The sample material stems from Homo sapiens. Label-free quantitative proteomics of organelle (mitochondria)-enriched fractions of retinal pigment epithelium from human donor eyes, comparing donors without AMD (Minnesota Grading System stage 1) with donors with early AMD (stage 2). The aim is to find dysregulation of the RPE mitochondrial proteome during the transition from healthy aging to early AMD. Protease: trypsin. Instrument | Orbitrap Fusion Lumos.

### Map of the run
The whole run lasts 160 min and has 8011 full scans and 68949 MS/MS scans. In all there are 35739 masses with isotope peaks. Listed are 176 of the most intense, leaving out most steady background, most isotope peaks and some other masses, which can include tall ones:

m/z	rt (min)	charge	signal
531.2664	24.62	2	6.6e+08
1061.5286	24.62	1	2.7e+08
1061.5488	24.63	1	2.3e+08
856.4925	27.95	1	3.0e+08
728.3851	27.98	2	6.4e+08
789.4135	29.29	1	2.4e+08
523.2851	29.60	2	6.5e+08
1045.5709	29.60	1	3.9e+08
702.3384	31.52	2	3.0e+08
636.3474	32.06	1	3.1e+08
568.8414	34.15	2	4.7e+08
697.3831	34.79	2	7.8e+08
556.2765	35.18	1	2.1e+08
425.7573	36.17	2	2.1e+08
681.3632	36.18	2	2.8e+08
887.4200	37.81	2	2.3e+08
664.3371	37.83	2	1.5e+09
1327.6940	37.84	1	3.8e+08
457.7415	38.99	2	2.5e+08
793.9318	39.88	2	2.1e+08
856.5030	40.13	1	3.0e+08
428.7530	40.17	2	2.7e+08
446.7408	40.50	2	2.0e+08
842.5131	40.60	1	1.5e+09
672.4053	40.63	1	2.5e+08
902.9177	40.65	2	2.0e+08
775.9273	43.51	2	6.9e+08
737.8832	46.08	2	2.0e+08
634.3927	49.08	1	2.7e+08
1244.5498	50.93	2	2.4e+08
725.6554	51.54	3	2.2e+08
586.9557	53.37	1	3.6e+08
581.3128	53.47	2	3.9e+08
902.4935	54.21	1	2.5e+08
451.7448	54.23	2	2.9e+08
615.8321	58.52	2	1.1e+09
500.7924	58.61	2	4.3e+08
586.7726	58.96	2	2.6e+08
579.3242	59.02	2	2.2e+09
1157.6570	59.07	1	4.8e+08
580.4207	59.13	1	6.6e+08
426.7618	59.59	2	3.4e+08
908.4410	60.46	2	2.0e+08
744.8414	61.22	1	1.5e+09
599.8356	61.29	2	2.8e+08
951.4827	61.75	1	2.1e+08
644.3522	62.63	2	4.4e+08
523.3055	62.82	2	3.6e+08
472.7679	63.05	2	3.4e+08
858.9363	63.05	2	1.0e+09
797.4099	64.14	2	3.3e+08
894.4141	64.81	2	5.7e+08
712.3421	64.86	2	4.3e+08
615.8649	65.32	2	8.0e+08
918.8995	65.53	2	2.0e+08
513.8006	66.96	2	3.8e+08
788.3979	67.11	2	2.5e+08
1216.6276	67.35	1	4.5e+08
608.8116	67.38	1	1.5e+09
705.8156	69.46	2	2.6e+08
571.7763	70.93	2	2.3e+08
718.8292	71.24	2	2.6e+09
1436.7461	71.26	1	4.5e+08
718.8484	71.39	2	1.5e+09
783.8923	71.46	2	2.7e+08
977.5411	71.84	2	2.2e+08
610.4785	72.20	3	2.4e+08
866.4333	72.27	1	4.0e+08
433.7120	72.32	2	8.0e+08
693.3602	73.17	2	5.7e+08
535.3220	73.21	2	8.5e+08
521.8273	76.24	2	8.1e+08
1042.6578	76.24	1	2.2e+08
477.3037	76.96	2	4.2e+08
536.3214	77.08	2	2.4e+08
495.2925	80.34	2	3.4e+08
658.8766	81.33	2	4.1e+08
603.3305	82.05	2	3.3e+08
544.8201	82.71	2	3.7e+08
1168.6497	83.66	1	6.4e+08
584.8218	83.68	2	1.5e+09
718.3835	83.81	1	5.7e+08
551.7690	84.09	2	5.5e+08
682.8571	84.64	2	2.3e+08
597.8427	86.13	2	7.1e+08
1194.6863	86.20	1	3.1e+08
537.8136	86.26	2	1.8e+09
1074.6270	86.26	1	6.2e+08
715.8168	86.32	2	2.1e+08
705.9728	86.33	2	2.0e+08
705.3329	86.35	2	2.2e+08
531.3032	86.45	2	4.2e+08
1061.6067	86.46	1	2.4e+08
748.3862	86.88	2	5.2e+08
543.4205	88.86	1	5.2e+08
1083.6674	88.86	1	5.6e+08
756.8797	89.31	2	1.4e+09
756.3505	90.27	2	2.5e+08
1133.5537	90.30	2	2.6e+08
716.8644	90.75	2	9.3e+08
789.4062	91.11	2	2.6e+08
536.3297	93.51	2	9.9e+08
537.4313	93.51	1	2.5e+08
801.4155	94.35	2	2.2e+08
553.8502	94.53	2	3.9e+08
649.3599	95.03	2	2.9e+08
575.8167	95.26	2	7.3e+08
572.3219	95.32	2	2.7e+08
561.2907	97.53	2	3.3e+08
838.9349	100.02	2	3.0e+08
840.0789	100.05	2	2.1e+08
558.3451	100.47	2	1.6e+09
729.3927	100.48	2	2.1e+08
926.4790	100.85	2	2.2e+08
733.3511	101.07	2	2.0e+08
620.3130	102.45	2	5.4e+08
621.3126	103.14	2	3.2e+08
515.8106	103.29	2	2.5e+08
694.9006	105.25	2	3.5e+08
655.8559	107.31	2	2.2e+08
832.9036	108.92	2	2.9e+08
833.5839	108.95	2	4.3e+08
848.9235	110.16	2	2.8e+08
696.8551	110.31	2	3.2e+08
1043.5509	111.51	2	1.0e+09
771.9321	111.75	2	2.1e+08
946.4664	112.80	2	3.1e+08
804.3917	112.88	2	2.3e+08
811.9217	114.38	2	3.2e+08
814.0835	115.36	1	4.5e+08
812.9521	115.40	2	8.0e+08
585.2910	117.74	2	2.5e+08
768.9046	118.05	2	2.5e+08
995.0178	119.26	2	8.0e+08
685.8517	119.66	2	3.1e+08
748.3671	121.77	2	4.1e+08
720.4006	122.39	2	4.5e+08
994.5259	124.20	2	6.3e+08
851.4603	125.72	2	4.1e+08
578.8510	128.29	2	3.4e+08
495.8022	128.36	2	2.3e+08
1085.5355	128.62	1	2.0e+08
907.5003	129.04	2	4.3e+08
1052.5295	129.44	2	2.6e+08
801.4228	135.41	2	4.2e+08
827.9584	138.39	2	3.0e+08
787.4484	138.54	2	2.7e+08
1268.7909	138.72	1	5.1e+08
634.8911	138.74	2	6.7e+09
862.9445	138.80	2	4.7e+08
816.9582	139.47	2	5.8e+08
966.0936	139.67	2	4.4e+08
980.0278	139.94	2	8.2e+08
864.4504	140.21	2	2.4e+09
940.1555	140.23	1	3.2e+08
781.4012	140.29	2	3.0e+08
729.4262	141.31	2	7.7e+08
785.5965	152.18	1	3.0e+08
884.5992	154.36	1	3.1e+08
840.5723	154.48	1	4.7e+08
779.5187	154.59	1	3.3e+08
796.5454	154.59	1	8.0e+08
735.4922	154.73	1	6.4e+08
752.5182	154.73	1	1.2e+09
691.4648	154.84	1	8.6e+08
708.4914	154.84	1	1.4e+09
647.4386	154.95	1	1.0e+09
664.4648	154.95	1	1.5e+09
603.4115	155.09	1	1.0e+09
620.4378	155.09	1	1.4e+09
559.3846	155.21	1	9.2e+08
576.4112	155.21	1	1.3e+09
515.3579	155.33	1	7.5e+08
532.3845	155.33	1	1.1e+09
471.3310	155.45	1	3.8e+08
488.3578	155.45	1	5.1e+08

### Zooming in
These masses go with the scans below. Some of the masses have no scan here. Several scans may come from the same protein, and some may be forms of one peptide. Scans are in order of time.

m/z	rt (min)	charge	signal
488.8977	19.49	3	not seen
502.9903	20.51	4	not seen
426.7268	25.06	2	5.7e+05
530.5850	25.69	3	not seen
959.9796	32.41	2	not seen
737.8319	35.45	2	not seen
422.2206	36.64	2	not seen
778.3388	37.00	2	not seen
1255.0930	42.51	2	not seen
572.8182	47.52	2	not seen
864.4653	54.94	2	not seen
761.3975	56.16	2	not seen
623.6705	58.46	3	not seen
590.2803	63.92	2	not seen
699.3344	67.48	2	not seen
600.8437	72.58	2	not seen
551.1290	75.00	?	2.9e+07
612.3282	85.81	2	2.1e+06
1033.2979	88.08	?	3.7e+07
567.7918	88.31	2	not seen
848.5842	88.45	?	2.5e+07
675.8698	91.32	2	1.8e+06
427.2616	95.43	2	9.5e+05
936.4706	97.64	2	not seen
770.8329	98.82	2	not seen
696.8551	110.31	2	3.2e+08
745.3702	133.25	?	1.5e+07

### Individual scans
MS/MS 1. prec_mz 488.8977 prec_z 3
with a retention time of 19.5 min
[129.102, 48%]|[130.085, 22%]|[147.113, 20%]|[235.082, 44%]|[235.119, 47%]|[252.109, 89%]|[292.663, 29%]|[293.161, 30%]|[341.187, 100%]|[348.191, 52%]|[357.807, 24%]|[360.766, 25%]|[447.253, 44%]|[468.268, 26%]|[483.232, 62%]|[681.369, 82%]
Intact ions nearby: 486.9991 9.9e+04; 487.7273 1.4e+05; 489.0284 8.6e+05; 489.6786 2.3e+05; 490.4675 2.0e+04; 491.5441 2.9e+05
Interpreted peaks: y7++ 341.19, b2 252.11, y7 681.37, precursor-NH3+++ 483.23, y4 348.19, y1-H2O 129.10, internal PH 235.12, y5 447.25, b2-NH3 235.08, y6++ 292.66, y1-NH3 130.09, y1 147.11
ID: NHTDSAGTPHVSGGK
Certainty: strong, 90%
Protein: Sickle tail protein homolog (KIAA1217, Q5T5P2)

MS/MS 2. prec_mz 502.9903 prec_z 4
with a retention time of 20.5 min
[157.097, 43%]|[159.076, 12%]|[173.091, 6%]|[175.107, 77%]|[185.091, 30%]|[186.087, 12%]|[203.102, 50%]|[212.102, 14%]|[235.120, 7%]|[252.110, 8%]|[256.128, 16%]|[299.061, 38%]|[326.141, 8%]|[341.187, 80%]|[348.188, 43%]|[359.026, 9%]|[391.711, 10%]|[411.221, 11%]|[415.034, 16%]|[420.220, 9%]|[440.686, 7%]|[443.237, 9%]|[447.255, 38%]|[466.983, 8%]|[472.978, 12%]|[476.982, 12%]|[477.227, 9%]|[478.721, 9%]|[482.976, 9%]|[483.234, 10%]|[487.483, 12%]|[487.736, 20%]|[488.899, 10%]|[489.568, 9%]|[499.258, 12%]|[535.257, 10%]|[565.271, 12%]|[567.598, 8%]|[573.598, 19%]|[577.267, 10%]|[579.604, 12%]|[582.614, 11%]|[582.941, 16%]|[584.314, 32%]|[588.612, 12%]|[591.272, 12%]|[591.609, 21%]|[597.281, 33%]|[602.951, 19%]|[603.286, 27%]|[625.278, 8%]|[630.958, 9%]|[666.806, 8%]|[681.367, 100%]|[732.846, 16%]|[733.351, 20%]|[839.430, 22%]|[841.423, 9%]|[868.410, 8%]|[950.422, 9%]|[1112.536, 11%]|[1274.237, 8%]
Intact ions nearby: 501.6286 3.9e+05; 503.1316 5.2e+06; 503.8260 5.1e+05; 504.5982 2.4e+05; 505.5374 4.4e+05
Compared with scan 1, this peptide measures about 544.26 Da heavier. Recurring here: that scan's y4, y5, y7 and y7++.
Interpreted peaks: y7 681.37, y7++ 341.19, a2 175.11, b2 203.10, y4 348.19, y5 447.26, y6 584.31, b2-H2O 185.09, y18+++ 13C 603.29, y9 839.43, y15++ 13C 733.35, y18+++ 602.95, b3-H2O 256.13, y15++ 732.85, internal SA 159.08, internal AN 186.09, y11++ 499.26, y9-H2O++ 411.22, y12 1112.54, y8++ 391.71, y15+++ 488.90, y9++ 420.22, y17++ 868.41, internal NH 252.11, internal PH 235.12, internal TA 173.09
ID: TTANR[+0.9840]NHTDSAGTPHVSGGK
Certainty: moderate, 80%
Other possibilities: TTAN[+0.9840]RNHTDSAGTPHVSGGK [very weak, 10%]; TTANRN[+0.9840]HTDSAGTPHVSGGK [very weak, 10%]
The peaks do not settle the modification site.
Protein: Sickle tail protein homolog (KIAA1217, Q5T5P2)

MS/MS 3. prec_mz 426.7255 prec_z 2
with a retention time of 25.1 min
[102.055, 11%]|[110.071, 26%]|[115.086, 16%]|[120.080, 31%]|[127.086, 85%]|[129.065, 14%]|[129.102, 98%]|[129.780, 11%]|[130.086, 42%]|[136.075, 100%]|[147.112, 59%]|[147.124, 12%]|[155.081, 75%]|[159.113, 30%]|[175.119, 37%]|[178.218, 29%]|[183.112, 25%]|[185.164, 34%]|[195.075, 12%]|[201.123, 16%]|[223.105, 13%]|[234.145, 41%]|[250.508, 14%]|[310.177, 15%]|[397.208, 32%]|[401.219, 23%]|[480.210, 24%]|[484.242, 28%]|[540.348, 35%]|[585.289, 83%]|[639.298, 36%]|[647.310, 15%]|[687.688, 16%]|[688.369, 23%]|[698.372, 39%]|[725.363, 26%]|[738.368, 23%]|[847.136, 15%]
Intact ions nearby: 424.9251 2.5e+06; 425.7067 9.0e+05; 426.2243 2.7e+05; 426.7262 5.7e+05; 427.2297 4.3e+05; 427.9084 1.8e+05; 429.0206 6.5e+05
Interpreted peaks: imm. Y 136.08, y1-H2O 129.10, a2 127.09, y5 585.29, b2 155.08, y1 147.11, y1-NH3 130.09, y2 234.15, y6 698.37, y3 397.21, y4 484.24
ID: GPITSYSK
Certainty: very strong, 99%
Protein: Sickle tail protein homolog (KIAA1217, Q5T5P2)

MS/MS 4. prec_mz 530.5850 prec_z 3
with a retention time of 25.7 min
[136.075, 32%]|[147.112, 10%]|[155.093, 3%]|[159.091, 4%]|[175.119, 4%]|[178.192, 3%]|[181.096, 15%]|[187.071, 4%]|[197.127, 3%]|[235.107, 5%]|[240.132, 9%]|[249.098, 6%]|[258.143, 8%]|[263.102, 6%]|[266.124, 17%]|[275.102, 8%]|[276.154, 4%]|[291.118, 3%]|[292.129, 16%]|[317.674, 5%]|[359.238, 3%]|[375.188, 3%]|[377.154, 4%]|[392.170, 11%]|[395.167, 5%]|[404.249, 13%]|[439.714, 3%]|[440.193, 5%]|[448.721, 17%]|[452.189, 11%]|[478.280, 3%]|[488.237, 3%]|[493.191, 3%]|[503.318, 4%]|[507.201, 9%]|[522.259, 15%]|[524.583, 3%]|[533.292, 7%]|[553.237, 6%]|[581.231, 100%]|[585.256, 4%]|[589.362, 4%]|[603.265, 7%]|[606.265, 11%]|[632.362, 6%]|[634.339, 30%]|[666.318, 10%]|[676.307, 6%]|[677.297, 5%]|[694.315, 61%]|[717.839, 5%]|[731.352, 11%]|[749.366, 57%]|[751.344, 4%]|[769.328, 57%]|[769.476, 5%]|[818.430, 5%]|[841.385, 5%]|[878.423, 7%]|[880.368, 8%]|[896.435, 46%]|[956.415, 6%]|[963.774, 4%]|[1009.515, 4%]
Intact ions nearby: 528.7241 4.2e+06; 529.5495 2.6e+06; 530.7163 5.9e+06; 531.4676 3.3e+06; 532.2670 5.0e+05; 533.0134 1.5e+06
Interpreted peaks: b5 581.23, b6 694.32, y6 749.37, y7 896.44, y5 634.34, b2 266.12, y7++ 448.72, y3 404.25, b4 452.19, y6-H2O 731.35, a6 666.32, y1 147.11, y2-H2O 258.14, y4 533.29, y7-H2O 878.42, b6-H2O 676.31, internal FD 263.10, b2-NH3 249.10, a5 553.24, b8 956.42, b7 841.39, y5++ 317.67, y12-H2O++ 717.84, b3 395.17, internal FD-CO 235.11, b3-H2O 377.15, internal EG 187.07, y2 276.15, y8 1009.52, y6++ 375.19, precursor-H2O+++ 524.58, internal FDTE 493.19, y7-H2O++ 439.71, b5++ 291.12, internal TEKE 488.24
ID: HQEGEIFDTEKEK
Certainty: very strong, 99%
Protein: Large ribosomal subunit protein eL6 (RPL6, Q02878)
Probably co-isolated: YQYVDC[+57.0215]GR, 2+, precursor 530.73. Ions: y1 175.12, b2 292.13, y3 392.17, y4 507.20, y5 606.27, y6 769.33

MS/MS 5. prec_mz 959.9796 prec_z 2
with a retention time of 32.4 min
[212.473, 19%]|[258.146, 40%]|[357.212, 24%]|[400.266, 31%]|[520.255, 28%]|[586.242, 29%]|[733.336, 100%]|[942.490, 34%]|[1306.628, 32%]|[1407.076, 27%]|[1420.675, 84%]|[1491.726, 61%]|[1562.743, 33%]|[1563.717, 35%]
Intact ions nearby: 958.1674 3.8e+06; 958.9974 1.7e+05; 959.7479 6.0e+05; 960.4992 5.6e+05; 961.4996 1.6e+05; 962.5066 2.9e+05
Interpreted peaks: y16 1420.68, y17 1491.73, b3 258.15, y18 1562.74, y14 1306.63, b4 357.21
ID: SAVVAAGGGSSGQVTSNGSIGR
Certainty: weak, 60%
Protein: Putative lipid scramblase CLPTM1 (CLPTM1, O96005), if the peptide is right

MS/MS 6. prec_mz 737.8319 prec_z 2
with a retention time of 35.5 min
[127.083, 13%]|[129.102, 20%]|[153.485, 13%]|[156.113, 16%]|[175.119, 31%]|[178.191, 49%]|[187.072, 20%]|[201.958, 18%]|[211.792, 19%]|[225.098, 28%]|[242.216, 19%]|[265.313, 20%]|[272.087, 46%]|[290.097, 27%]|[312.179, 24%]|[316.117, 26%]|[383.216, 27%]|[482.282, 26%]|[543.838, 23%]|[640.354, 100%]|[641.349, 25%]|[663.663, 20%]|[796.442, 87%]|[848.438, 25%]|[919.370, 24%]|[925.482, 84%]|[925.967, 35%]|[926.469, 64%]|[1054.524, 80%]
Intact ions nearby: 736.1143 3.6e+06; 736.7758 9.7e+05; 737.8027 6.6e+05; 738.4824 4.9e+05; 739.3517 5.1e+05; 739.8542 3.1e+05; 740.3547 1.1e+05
Interpreted peaks: y6 640.35, y8 796.44, y9 925.48, y10 1054.52, b3-H2O 272.09, y1 175.12, b3 290.10, y3 383.22, y4 482.28, y2 312.18, internal EG 187.07
ID: DSSMEEGVSAVAHR
Certainty: very strong, 99%
Protein: V-type proton ATPase 116 kDa subunit a 3 (TCIRG1, Q13488)

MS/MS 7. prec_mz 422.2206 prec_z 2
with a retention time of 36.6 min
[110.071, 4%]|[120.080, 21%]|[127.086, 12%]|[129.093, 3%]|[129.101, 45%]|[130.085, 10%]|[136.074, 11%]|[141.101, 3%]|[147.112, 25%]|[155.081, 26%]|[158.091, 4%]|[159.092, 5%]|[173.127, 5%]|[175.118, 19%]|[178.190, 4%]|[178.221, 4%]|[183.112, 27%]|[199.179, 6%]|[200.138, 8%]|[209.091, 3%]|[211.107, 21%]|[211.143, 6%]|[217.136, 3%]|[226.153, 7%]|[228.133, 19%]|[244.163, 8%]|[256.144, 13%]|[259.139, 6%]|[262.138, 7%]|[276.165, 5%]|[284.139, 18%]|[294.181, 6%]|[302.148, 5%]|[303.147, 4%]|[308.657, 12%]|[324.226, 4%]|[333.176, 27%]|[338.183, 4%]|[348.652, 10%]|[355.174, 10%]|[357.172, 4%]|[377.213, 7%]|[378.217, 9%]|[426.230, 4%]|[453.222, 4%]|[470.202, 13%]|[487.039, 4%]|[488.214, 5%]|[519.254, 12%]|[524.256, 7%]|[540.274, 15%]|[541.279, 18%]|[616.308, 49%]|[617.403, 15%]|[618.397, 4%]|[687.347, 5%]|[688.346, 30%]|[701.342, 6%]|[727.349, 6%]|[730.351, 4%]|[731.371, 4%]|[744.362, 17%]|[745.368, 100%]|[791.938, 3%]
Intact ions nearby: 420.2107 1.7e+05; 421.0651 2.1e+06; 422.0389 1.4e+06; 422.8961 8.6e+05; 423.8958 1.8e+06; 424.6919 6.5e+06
Interpreted peaks: y5 616.31, y1-H2O 129.10, y3 333.18, y1 147.11, b2-NH3 211.11, b2 228.13, internal PWAD 470.20, y4 519.25, y5++ 308.66, y1-NH3 130.09, internal PWA 355.17, a2 200.14, y2 262.14, imm. W 159.09, y6 730.35
ID: LNPWADK
Certainty: very strong, 99%
Protein: Patatin-like phospholipase domain-containing protein 6 (PNPLA6, Q8IY17)

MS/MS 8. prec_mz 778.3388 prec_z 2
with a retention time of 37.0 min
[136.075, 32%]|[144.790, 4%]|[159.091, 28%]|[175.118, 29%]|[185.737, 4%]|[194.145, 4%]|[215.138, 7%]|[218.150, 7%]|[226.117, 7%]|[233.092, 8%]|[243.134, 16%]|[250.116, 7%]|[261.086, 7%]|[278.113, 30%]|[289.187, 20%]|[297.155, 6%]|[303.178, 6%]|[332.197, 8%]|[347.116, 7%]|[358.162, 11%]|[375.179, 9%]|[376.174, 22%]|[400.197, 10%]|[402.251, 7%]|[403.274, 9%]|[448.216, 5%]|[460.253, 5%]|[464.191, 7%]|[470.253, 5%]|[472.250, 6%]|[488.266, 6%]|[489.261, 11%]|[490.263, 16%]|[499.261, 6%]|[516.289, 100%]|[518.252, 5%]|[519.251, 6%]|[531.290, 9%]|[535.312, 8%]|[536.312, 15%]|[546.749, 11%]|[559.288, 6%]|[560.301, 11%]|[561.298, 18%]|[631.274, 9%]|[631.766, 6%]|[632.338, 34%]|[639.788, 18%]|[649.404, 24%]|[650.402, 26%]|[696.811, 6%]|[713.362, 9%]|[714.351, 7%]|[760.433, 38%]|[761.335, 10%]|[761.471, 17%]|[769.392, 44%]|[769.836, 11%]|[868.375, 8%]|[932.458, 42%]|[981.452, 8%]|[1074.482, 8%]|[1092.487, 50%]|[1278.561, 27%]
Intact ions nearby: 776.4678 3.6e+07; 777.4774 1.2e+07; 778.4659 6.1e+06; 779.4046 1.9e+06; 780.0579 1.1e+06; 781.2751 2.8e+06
Interpreted peaks: y8 1092.49, y6 769.39, y7 932.46, y5 632.34, imm. Y 136.08, b2 278.11, y1 175.12, imm. W 159.09, y9 1278.56, y9++ 639.79, precursor-NH3++ 769.84, y8++ 546.75, y9-NH3++ 631.27, y4 531.29, y8-H2O 1074.48, b2-NH3 261.09, y3 402.25, b3 464.19, a2 250.12, internal WC[+57.0215] 347.12, y10++ 696.81, y2 303.18
ID: YNWC[+57.0215]YHTEVQR
Certainty: very strong, 99%
Protein: Choline dehydrogenase, mitochondrial (CHDH, Q8NE62)

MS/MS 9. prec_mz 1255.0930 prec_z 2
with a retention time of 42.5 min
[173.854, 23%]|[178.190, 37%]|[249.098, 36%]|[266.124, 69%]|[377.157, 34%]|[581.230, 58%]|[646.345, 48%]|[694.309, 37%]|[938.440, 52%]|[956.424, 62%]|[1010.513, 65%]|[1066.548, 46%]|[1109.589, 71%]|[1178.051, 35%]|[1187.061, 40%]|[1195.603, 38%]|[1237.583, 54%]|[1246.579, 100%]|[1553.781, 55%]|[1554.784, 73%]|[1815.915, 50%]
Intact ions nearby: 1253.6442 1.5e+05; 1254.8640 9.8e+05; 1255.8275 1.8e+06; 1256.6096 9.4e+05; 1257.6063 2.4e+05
Relative to scan 4, this peptide measures about 919.44 Da heavier. The peaks in common include that scan's b2, b5, b6 and b8. Shifted by that mass: scan 4's y1 to 1066.55 (y8 here), y2 to 1195.60 (y9 here), y5 to 1553.78 (y12 here).
Interpreted peaks: precursor-NH3++ 1246.58, y12 13C 1554.78, b2 266.12, b8 956.42, b5 581.23, y12 1553.78, y7 938.44, y5 646.35, y8 1066.55, y9 1195.60, b6 694.31, b2-NH3 249.10, y19-NH3++ 1178.05, b3-H2O 377.16
ID: HQEGEIFDTEKEKYEITEQR
Certainty: strong, 90%
Protein: Large ribosomal subunit protein eL6 (RPL6, Q02878)

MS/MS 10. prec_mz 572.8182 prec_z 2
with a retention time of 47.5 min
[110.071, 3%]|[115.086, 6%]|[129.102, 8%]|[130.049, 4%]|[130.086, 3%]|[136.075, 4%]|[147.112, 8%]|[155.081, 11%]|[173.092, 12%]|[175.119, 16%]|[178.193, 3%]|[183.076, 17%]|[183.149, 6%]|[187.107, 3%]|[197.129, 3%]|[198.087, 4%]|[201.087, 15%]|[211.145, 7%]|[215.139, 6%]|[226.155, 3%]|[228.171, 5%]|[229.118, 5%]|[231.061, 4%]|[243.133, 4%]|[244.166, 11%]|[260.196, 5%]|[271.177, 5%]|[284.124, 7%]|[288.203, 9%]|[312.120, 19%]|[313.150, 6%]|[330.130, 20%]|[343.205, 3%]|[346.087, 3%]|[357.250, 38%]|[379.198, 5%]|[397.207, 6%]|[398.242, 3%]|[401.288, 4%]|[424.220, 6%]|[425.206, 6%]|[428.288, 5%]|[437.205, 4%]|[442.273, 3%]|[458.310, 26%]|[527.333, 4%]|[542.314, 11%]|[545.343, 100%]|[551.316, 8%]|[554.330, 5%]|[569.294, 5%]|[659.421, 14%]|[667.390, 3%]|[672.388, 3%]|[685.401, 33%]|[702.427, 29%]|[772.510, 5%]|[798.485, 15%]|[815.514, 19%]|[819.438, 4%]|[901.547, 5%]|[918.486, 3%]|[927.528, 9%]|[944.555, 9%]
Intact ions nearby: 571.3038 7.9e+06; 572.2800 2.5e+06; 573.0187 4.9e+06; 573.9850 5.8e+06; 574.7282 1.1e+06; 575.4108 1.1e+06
Interpreted peaks: b3 330.13, b3-H2O 312.12, y7 815.51, b2-H2O 183.08, y7-NH3 798.49, b2 201.09, y6 659.42, a2 173.09, y8-NH3 927.53, y8 944.56, y1-H2O 129.10, y1 147.11, b7++ 379.20, y2 260.20, y1-NH3 130.09
ID: EAERASIQIK
Certainty: very strong, 99%
Protein: HEAT repeat-containing protein 3 (HEATR3, Q7Z4Q2)

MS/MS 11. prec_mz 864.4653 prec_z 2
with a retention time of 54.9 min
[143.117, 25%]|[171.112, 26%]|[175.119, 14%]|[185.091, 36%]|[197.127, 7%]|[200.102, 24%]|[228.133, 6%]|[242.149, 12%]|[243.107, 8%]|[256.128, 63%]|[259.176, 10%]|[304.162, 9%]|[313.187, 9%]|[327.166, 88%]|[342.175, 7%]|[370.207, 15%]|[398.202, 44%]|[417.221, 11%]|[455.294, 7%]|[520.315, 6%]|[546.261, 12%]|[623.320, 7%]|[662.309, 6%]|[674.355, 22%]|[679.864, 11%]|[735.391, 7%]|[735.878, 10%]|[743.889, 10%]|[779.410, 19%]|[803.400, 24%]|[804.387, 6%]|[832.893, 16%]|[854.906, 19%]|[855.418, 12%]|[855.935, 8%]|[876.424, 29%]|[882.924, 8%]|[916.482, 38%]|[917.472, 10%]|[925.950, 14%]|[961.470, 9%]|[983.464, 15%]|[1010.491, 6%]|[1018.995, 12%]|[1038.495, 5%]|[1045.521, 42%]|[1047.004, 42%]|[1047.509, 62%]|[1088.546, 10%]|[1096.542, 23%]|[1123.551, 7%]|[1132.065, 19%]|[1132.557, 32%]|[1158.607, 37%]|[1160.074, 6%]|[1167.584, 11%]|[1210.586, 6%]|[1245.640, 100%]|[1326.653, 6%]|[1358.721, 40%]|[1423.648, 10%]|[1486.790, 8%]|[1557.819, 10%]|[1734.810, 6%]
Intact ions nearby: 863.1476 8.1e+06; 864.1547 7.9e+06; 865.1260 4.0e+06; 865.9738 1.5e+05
Interpreted peaks: y10 1245.64, y8 1045.52, y11 1358.72, y7 916.48, y9 1158.61, b2 171.11, a2 143.12, y6 803.40, y5 674.36, y13++ 779.41, b4 370.21, y1 175.12, b3 242.15, y4 546.26, y3 417.22, y11++ 679.86, y13 1557.82, y12++ 743.89, internal AQL 313.19, y12 1486.79, y10++ 623.32
ID: AVAQLSLELEKEQNR
Certainty: very strong, 99%
Protein: Coiled-coil domain-containing protein 127 (CCDC127, Q96BQ5)

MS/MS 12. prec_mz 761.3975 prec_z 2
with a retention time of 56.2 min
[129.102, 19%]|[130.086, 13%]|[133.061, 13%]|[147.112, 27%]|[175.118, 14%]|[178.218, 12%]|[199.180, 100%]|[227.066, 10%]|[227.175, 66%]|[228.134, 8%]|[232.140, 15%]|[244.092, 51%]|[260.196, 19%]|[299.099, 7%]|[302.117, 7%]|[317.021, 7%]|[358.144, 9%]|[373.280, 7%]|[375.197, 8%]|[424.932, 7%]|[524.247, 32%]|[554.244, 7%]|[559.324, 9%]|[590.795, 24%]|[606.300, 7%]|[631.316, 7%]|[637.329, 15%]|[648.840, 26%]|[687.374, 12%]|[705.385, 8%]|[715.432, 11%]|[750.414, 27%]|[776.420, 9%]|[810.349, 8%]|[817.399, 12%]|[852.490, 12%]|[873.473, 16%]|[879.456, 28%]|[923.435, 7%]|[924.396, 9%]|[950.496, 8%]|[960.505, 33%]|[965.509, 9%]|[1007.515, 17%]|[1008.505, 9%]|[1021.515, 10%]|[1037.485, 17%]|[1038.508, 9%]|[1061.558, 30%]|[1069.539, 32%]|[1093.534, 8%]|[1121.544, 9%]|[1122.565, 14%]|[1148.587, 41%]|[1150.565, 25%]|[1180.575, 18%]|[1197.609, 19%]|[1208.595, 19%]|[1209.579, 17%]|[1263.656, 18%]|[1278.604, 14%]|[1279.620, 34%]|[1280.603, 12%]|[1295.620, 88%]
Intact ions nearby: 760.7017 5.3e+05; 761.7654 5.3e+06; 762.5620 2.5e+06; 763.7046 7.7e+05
Interpreted peaks: a2 199.18, y11 1295.62, b2 227.18, y4 524.25, y7 879.46, y6 750.41, y10 1208.60, y8 1007.52, y5 637.33, y2 232.14, y11-NH3 1278.60, y1 175.12
ID: IISSNQELIYEGR
Certainty: very strong, 99%
Protein: Serine/threonine-protein kinase TBK1 (TBK1, Q9UHD2)
Probably co-isolated: ILVQGC[+57.0215]HAAAELIK, 2+, precursor 761.92. Ions: y1 147.11, y2 260.20, y3 373.28, y7 715.43, y8 852.49, y10 1069.54, b11 1150.57, y11 1197.61, b12 1263.66

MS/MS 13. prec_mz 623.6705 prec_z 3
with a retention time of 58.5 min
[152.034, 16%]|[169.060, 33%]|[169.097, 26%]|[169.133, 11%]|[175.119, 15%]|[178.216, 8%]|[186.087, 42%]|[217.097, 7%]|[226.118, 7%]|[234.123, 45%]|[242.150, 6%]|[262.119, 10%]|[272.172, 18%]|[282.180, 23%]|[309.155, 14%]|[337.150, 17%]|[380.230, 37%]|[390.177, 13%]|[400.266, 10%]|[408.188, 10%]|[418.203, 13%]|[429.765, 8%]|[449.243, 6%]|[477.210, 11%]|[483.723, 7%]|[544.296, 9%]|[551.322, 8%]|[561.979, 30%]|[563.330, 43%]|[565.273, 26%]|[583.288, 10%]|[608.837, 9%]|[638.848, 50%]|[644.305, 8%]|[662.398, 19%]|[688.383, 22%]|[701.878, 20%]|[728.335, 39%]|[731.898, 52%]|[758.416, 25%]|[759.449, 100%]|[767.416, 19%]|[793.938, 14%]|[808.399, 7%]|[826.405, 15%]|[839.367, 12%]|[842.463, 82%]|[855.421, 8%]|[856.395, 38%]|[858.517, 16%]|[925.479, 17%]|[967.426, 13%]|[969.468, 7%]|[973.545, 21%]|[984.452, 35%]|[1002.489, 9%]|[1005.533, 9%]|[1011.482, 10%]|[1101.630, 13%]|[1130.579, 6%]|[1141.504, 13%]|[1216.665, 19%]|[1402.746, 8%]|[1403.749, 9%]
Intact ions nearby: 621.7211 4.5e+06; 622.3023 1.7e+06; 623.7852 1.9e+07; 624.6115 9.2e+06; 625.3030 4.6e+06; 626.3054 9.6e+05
Interpreted peaks: y6 759.45, y14++ 842.46, y4 563.33, b2 186.09, y6++ 380.23, b2-NH3 169.06, y14+++ 561.98, internal PA 169.10, y12++ 758.42, internal PAL 282.18, y8 973.55, y11++ 701.88, y5 662.40, y10 1216.67, y2 272.17, b4-NH3 337.15, y7 858.52, y1 175.12, y13++ 793.94, y9 1101.63, b9 1011.48, internal PALWD 583.29, y3 400.27, y11 13C 1403.75, y10++ 608.84, y11 1402.75, y9++ 551.32, y7++ 429.77, internal QP 226.12
ID: GQPALWDKDVPVYKPR
Certainty: very strong, 99%
Protein: Choline dehydrogenase, mitochondrial (CHDH, Q8NE62)
Probably co-isolated: NFQQYFQDR, 2+, precursor 623.28. Ions: b2 262.12, b3 390.18, y3 418.20, y4 565.27, y5 728.34, y6 856.40, y7 984.45

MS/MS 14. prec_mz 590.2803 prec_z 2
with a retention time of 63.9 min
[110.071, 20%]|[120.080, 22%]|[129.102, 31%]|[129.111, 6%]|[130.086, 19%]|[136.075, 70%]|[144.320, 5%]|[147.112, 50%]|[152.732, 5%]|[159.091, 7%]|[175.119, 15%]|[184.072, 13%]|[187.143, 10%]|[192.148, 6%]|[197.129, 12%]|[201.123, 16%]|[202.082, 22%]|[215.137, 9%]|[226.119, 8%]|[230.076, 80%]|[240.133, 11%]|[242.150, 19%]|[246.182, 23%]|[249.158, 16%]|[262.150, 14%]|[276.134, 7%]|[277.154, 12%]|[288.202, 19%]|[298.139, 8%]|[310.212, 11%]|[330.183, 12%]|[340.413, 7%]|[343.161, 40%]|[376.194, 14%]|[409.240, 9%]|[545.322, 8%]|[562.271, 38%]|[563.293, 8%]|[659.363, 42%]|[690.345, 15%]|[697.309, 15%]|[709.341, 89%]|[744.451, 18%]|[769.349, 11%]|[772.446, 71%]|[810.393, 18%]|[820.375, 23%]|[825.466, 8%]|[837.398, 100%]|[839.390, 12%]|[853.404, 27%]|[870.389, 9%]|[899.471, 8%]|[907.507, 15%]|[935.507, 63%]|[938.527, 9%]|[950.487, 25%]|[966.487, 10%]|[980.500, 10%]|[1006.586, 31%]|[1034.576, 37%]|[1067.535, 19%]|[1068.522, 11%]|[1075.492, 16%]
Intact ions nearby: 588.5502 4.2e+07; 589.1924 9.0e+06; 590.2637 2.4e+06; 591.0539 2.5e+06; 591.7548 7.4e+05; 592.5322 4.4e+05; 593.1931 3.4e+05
Interpreted peaks: y6 837.40, y5 709.34, b2 230.08, b3 343.16, y4 562.27, y7 950.49, y6-NH3 820.38, a2 202.08, imm. F 120.08, y1 175.12, y2 262.15, y3 376.19, imm. W 159.09
ID: NDIQFWNSR
Certainty: very strong, 99%
Protein: Putative lipid scramblase CLPTM1 (CLPTM1, O96005)
Probably co-isolated: RFQINIYVK, 2+, precursor 590.84. Ions: y1 147.11, y2 246.18, b4 545.32, b5 659.36, b6 772.45, b7 935.51, b8 1034.58

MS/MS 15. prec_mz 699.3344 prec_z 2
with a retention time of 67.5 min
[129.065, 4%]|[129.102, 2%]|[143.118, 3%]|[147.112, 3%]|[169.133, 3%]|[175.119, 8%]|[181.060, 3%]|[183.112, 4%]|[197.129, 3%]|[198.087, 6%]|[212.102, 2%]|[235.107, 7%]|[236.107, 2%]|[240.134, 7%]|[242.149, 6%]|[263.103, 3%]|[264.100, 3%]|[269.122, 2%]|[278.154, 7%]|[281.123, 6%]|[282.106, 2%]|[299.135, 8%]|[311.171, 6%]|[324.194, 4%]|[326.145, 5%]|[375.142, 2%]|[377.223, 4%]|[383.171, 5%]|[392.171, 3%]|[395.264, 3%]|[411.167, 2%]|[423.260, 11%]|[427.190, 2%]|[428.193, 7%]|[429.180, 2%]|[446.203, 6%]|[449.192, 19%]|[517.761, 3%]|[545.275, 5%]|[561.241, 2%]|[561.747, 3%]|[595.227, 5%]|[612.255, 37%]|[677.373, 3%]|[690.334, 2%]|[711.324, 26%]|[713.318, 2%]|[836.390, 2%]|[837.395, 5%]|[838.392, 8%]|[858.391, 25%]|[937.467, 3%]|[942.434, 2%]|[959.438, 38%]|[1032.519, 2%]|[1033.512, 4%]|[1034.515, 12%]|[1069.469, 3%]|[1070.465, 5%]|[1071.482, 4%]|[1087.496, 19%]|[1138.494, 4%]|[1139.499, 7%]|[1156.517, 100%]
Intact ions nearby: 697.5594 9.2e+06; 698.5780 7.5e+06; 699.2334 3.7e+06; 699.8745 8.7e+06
Interpreted peaks: y11 1156.52, y9 959.44, y10 1087.50, y1 175.12, y11-NH3 1139.50, internal VAS[-18.0106] 240.13, b3 242.15, b4 311.17, internal S[-18.0106]Q 198.09, y10-NH3 1070.47, a2 143.12, internal AS[-18.0106]Q 269.12, precursor-H2O++ 690.33
ID: AVAS[-18.0106]QPDSVDAAER
Certainty: weak, 40%
Protein: 4'-phosphopantetheine phosphatase (PANK4, Q9NVE7), if the peptide is right

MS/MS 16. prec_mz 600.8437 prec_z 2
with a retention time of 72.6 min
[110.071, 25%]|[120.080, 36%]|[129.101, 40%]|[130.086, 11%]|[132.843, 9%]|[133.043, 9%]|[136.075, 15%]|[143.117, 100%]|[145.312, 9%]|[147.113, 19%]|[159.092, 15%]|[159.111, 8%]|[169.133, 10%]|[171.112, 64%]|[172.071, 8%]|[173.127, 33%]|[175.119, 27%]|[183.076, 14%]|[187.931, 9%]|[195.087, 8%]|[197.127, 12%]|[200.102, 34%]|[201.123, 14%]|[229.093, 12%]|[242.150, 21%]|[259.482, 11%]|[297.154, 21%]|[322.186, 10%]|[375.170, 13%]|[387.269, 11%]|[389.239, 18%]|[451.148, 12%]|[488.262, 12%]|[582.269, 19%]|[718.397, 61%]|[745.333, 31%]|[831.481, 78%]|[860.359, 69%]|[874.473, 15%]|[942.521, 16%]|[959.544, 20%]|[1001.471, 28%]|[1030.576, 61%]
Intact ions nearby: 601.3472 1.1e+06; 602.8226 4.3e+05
Against scan 11, the neutral mass is about 527.24 Da lighter. Recurring here: that scan's b2 and b3. Shifted by that mass: scan 11's y5 to 147.11 (y1 here), y7 to 389.24 (y3 here), y10 to 718.40 (y6 here), y11 to 831.48 (y7 here), y12 to 959.54 (y8 here).
Interpreted peaks: a2 143.12, y7 831.48, b2 171.11, y6 718.40, y9 1030.58, y1-H2O 129.10, internal AQ 200.10, internal LS-CO 173.13, b3 242.15, y8 959.54, y1 147.11, y3 389.24, y8-NH3 942.52, internal LS 201.12, y1-NH3 130.09
ID: AVAQLSLELEK
Certainty: very strong, 99%
Protein: Coiled-coil domain-containing protein 127 (CCDC127, Q96BQ5)

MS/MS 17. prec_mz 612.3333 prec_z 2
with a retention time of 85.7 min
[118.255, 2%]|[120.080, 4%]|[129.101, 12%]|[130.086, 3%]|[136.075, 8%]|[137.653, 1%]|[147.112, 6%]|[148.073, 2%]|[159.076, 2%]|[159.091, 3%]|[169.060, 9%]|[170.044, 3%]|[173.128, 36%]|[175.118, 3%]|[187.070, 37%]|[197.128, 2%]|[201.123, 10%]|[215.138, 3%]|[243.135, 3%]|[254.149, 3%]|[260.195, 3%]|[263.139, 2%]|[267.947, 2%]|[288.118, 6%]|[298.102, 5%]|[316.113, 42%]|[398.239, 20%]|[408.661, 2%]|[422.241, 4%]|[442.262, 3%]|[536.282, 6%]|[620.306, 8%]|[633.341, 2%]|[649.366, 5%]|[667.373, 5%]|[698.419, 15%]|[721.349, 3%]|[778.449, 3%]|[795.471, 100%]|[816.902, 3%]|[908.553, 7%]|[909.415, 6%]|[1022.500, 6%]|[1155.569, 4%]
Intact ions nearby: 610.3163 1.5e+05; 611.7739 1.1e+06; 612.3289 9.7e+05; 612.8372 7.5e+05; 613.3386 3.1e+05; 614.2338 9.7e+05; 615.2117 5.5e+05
Interpreted peaks: y7 795.47, b3 316.11, b2 187.07, y7++ 398.24, y6 698.42, y1-H2O 129.10, b2-H2O 169.06, y8 908.55, internal PPNIN 536.28, a3 288.12, y1 147.11, internal PPNINI 649.37, b3-H2O 298.10, internal LPPN 422.24, y1-NH3 130.09, y7-NH3 778.45, y2 260.20, internal EL 243.14, internal EL-CO 215.14, a2 159.08
ID: [+42.0106]-SGELPPNINIK
Certainty: very strong, 99%
Protein: Sideroflexin-1 (SFXN1, Q9H9B4)

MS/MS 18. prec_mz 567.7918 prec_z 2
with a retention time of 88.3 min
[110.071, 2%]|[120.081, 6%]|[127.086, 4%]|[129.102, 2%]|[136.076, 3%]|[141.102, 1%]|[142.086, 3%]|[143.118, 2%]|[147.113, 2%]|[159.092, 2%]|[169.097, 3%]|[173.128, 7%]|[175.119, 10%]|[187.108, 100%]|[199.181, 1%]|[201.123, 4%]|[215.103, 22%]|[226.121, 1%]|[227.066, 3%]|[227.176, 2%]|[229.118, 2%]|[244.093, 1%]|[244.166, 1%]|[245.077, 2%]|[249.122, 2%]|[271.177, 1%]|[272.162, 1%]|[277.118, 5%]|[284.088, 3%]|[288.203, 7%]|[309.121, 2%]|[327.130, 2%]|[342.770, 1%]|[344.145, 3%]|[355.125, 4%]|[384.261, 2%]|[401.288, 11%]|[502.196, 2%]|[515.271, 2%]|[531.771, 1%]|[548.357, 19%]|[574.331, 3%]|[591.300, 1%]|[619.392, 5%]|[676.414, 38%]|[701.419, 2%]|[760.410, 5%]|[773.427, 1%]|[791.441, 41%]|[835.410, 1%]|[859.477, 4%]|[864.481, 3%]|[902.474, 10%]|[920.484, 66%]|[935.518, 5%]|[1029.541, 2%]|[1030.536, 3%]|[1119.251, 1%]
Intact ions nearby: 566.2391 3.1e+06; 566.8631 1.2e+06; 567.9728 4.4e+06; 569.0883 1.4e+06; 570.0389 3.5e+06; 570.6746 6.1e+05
Interpreted peaks: a2 187.11, y8 920.48, y7 791.44, y6 676.41, b2 215.10, y4 548.36, y3 401.29, y1 175.12, y8-H2O 902.47, y2 288.20, imm. F 120.08, y5 619.39, internal VE-CO 201.12, b3 344.15, internal ED-H2O 227.07, y3-NH3 384.26, internal ED 245.08, internal LL 227.18, internal VE 229.12, y7-H2O 773.43, y2-NH3 271.18, internal LL-CO 199.18, internal DGA 244.09
ID: DVEDGAFLLR
Certainty: very strong, 99%
Protein: Sickle tail protein homolog (KIAA1217, Q5T5P2)

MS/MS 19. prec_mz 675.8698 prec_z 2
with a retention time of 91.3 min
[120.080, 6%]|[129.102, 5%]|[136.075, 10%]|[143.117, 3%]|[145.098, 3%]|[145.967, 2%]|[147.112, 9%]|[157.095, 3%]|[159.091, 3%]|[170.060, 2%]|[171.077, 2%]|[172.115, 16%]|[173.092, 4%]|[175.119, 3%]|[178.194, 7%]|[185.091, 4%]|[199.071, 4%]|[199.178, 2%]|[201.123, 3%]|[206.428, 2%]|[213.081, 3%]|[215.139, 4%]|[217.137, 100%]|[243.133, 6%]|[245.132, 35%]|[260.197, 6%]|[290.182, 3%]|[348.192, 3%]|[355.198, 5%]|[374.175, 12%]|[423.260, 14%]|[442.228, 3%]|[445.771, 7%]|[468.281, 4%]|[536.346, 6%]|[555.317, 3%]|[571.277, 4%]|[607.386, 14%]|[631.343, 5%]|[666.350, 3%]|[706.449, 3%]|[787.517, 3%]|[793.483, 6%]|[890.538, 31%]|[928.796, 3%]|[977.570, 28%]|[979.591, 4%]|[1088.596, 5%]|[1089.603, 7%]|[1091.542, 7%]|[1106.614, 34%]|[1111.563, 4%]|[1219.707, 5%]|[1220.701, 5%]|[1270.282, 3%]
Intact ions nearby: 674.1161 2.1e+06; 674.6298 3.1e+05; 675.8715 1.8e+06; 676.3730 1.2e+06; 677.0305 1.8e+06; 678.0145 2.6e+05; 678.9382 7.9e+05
Interpreted peaks: a2 217.14, b2 245.13, y10 1106.61, y8 890.54, y9 977.57, y3 423.26, y5 607.39, b3 374.18, imm. Y 136.08, y1 147.11, y8++ 445.77, b10 1091.54, y10-H2O 13C 1089.60, y4 536.35, internal LE 243.13, y2 260.20, y7 793.48, y1-H2O 129.10, y10-H2O 1088.60, internal PSVAIY 631.34, internal PSVA 355.20, y11 13C 1220.70, y11 1219.71, internal SP 185.09, internal PSVAI 468.28, internal LE-CO 215.14, y6 706.45, internal SP-CO 157.10, internal AIY 348.19
ID: MLESPSVAIYIK
Certainty: very strong, 99%
Protein: Sickle tail protein homolog (KIAA1217, Q5T5P2)

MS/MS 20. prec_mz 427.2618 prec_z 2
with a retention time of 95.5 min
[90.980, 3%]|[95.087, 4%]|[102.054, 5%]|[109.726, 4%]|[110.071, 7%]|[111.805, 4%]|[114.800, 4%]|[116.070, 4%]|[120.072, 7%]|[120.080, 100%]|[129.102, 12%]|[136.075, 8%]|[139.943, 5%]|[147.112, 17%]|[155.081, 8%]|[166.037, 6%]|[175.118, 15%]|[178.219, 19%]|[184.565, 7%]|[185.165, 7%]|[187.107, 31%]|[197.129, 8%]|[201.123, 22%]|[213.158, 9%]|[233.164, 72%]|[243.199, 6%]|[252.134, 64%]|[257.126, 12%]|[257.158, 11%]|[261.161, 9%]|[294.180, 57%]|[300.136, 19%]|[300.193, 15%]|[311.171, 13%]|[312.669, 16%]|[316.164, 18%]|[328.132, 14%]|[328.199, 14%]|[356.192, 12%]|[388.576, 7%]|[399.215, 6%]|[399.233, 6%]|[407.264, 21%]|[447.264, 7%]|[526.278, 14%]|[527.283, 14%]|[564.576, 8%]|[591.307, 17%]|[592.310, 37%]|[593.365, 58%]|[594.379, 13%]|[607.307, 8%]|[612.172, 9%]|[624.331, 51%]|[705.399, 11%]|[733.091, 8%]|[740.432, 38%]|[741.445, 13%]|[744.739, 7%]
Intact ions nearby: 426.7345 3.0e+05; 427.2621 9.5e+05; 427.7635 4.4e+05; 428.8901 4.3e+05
Interpreted peaks: imm. F 120.08, a2 233.16, y5 593.37, y2 294.18, y6 740.43, y3 407.26, y1 147.11, internal SVI 300.19, y1-H2O 129.10, b2 261.16, b4 447.26
ID: LFSVIFK
Certainty: very strong, 98%
Protein: 4'-phosphopantetheine phosphatase (PANK4, Q9NVE7)

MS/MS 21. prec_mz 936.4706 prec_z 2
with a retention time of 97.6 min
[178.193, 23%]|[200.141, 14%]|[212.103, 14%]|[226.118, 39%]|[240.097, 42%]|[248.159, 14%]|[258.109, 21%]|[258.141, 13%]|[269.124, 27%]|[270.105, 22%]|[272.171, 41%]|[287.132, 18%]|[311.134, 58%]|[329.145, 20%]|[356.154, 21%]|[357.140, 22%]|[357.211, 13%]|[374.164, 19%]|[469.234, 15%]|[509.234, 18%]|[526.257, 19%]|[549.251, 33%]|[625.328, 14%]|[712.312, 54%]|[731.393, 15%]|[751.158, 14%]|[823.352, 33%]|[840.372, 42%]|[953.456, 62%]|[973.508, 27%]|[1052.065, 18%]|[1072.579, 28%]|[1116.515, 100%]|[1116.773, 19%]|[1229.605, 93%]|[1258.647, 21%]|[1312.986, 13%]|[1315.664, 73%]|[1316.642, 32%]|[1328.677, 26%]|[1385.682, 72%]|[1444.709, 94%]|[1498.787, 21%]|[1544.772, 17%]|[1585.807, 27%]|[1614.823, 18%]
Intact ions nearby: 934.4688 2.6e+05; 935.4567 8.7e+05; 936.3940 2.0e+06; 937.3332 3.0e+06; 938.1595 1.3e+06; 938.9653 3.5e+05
Interpreted peaks: y9 1116.52, y10 1229.61, y12 1385.68, y8 953.46, y6 712.31, y7 840.37, y7-NH3 823.35, y5 549.25, y14 1585.81, b2-NH3 269.12, y11 1328.68, b3-NH3 356.15, y13 1498.79, b5-NH3 526.26, b4-NH3 469.23, b6-NH3 625.33, y2 248.16, internal SLGV 357.21
ID: ERSLGVLYLQYGDETK as its M+1 isotope
Certainty: strong, 90%
Protein: Sickle tail protein homolog (KIAA1217, Q5T5P2)

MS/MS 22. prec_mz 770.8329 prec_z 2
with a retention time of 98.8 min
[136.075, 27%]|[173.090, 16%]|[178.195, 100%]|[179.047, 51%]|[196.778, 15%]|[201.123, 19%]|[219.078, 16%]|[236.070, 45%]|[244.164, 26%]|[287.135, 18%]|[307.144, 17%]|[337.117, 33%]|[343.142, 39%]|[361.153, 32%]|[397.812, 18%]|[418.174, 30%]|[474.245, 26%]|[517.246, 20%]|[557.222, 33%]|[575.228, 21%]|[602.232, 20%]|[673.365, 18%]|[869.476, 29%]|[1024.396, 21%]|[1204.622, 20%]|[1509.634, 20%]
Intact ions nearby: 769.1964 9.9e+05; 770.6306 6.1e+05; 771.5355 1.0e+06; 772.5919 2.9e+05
Interpreted peaks: y1 179.05, y2 236.07, internal PMN 343.14, y3 337.12, b4 418.17, internal PMNMT 575.23, b5 517.25, internal SAQ 287.14, b2 219.08
ID: MSAQVPMNMTITGC[+57.0215]
Certainty: strong, 90%
Protein: Sideroflexin-1 (SFXN1, Q9H9B4) (or a close relative)

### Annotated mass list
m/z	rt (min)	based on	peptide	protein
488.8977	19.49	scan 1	NHTDSAGTPHVSGGK	KIAA1217
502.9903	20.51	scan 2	TTANR[+0.9840]NHTDSAGTPHVSGGK (site uncertain)	KIAA1217
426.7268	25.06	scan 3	GPITSYSK	KIAA1217
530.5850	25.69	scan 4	HQEGEIFDTEKEK	RPL6
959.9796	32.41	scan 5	SAVVAAGGGSSGQVTSNGSIGR (uncertain)	CLPTM1, if the peptide is right
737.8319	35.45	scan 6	DSSMEEGVSAVAHR	TCIRG1
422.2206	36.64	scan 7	LNPWADK	PNPLA6
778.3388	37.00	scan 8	YNWC[+57.0215]YHTEVQR	CHDH
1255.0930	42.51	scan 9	HQEGEIFDTEKEKYEITEQR	RPL6
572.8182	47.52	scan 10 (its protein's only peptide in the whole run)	EAERASIQIK	HEATR3 (rests on one peptide)
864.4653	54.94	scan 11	AVAQLSLELEKEQNR	CCDC127
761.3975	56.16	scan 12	IISSNQELIYEGR	TBK1
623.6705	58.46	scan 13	GQPALWDKDVPVYKPR	CHDH
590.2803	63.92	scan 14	NDIQFWNSR	CLPTM1
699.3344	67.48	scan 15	AVAS[-18.0106]QPDSVDAAER (only a guess)	PANK4, if the peptide is right
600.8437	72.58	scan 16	AVAQLSLELEK	CCDC127
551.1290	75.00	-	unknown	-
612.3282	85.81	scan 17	[+42.0106]-SGELPPNINIK	SFXN1
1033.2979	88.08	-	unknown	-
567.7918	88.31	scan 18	DVEDGAFLLR	KIAA1217
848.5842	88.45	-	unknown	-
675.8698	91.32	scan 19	MLESPSVAIYIK	KIAA1217
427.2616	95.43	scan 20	LFSVIFK	PANK4
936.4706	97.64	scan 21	ERSLGVLYLQYGDETK as its M+1 isotope	KIAA1217
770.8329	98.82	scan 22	MSAQVPMNMTITGC[+57.0215]	SFXN1 (or a close relative)
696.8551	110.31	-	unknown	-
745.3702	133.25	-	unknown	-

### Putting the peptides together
- Scans 1, 2, 3, 18, 19 and 21: 6 peptides of Sickle tail protein homolog (KIAA1217, Q5T5P2). These scans cover residues 181-196, 226-237, 584-591, 601-620 and 750-759 of its 1943 residues.
- Scans 4 and 9: 2 peptides of Large ribosomal subunit protein eL6 (RPL6, Q02878). These scans cover residues 227-246 of its 288 residues.
- Scans 8 and 13: 2 peptides of Choline dehydrogenase, mitochondrial (CHDH, Q8NE62). These scans cover residues 103-113 and 573-588 of its 594 residues.
- Scans 11 and 16: 2 peptides of Coiled-coil domain-containing protein 127 (CCDC127, Q96BQ5). These scans cover residues 84-98 of its 260 residues.
- Scans 17 and 22: 2 peptides of Sideroflexin-1 (SFXN1, Q9H9B4). These scans cover residues 2-12 and 93-106 of its 322 residues. 1 of the peptides could also come from a close relative.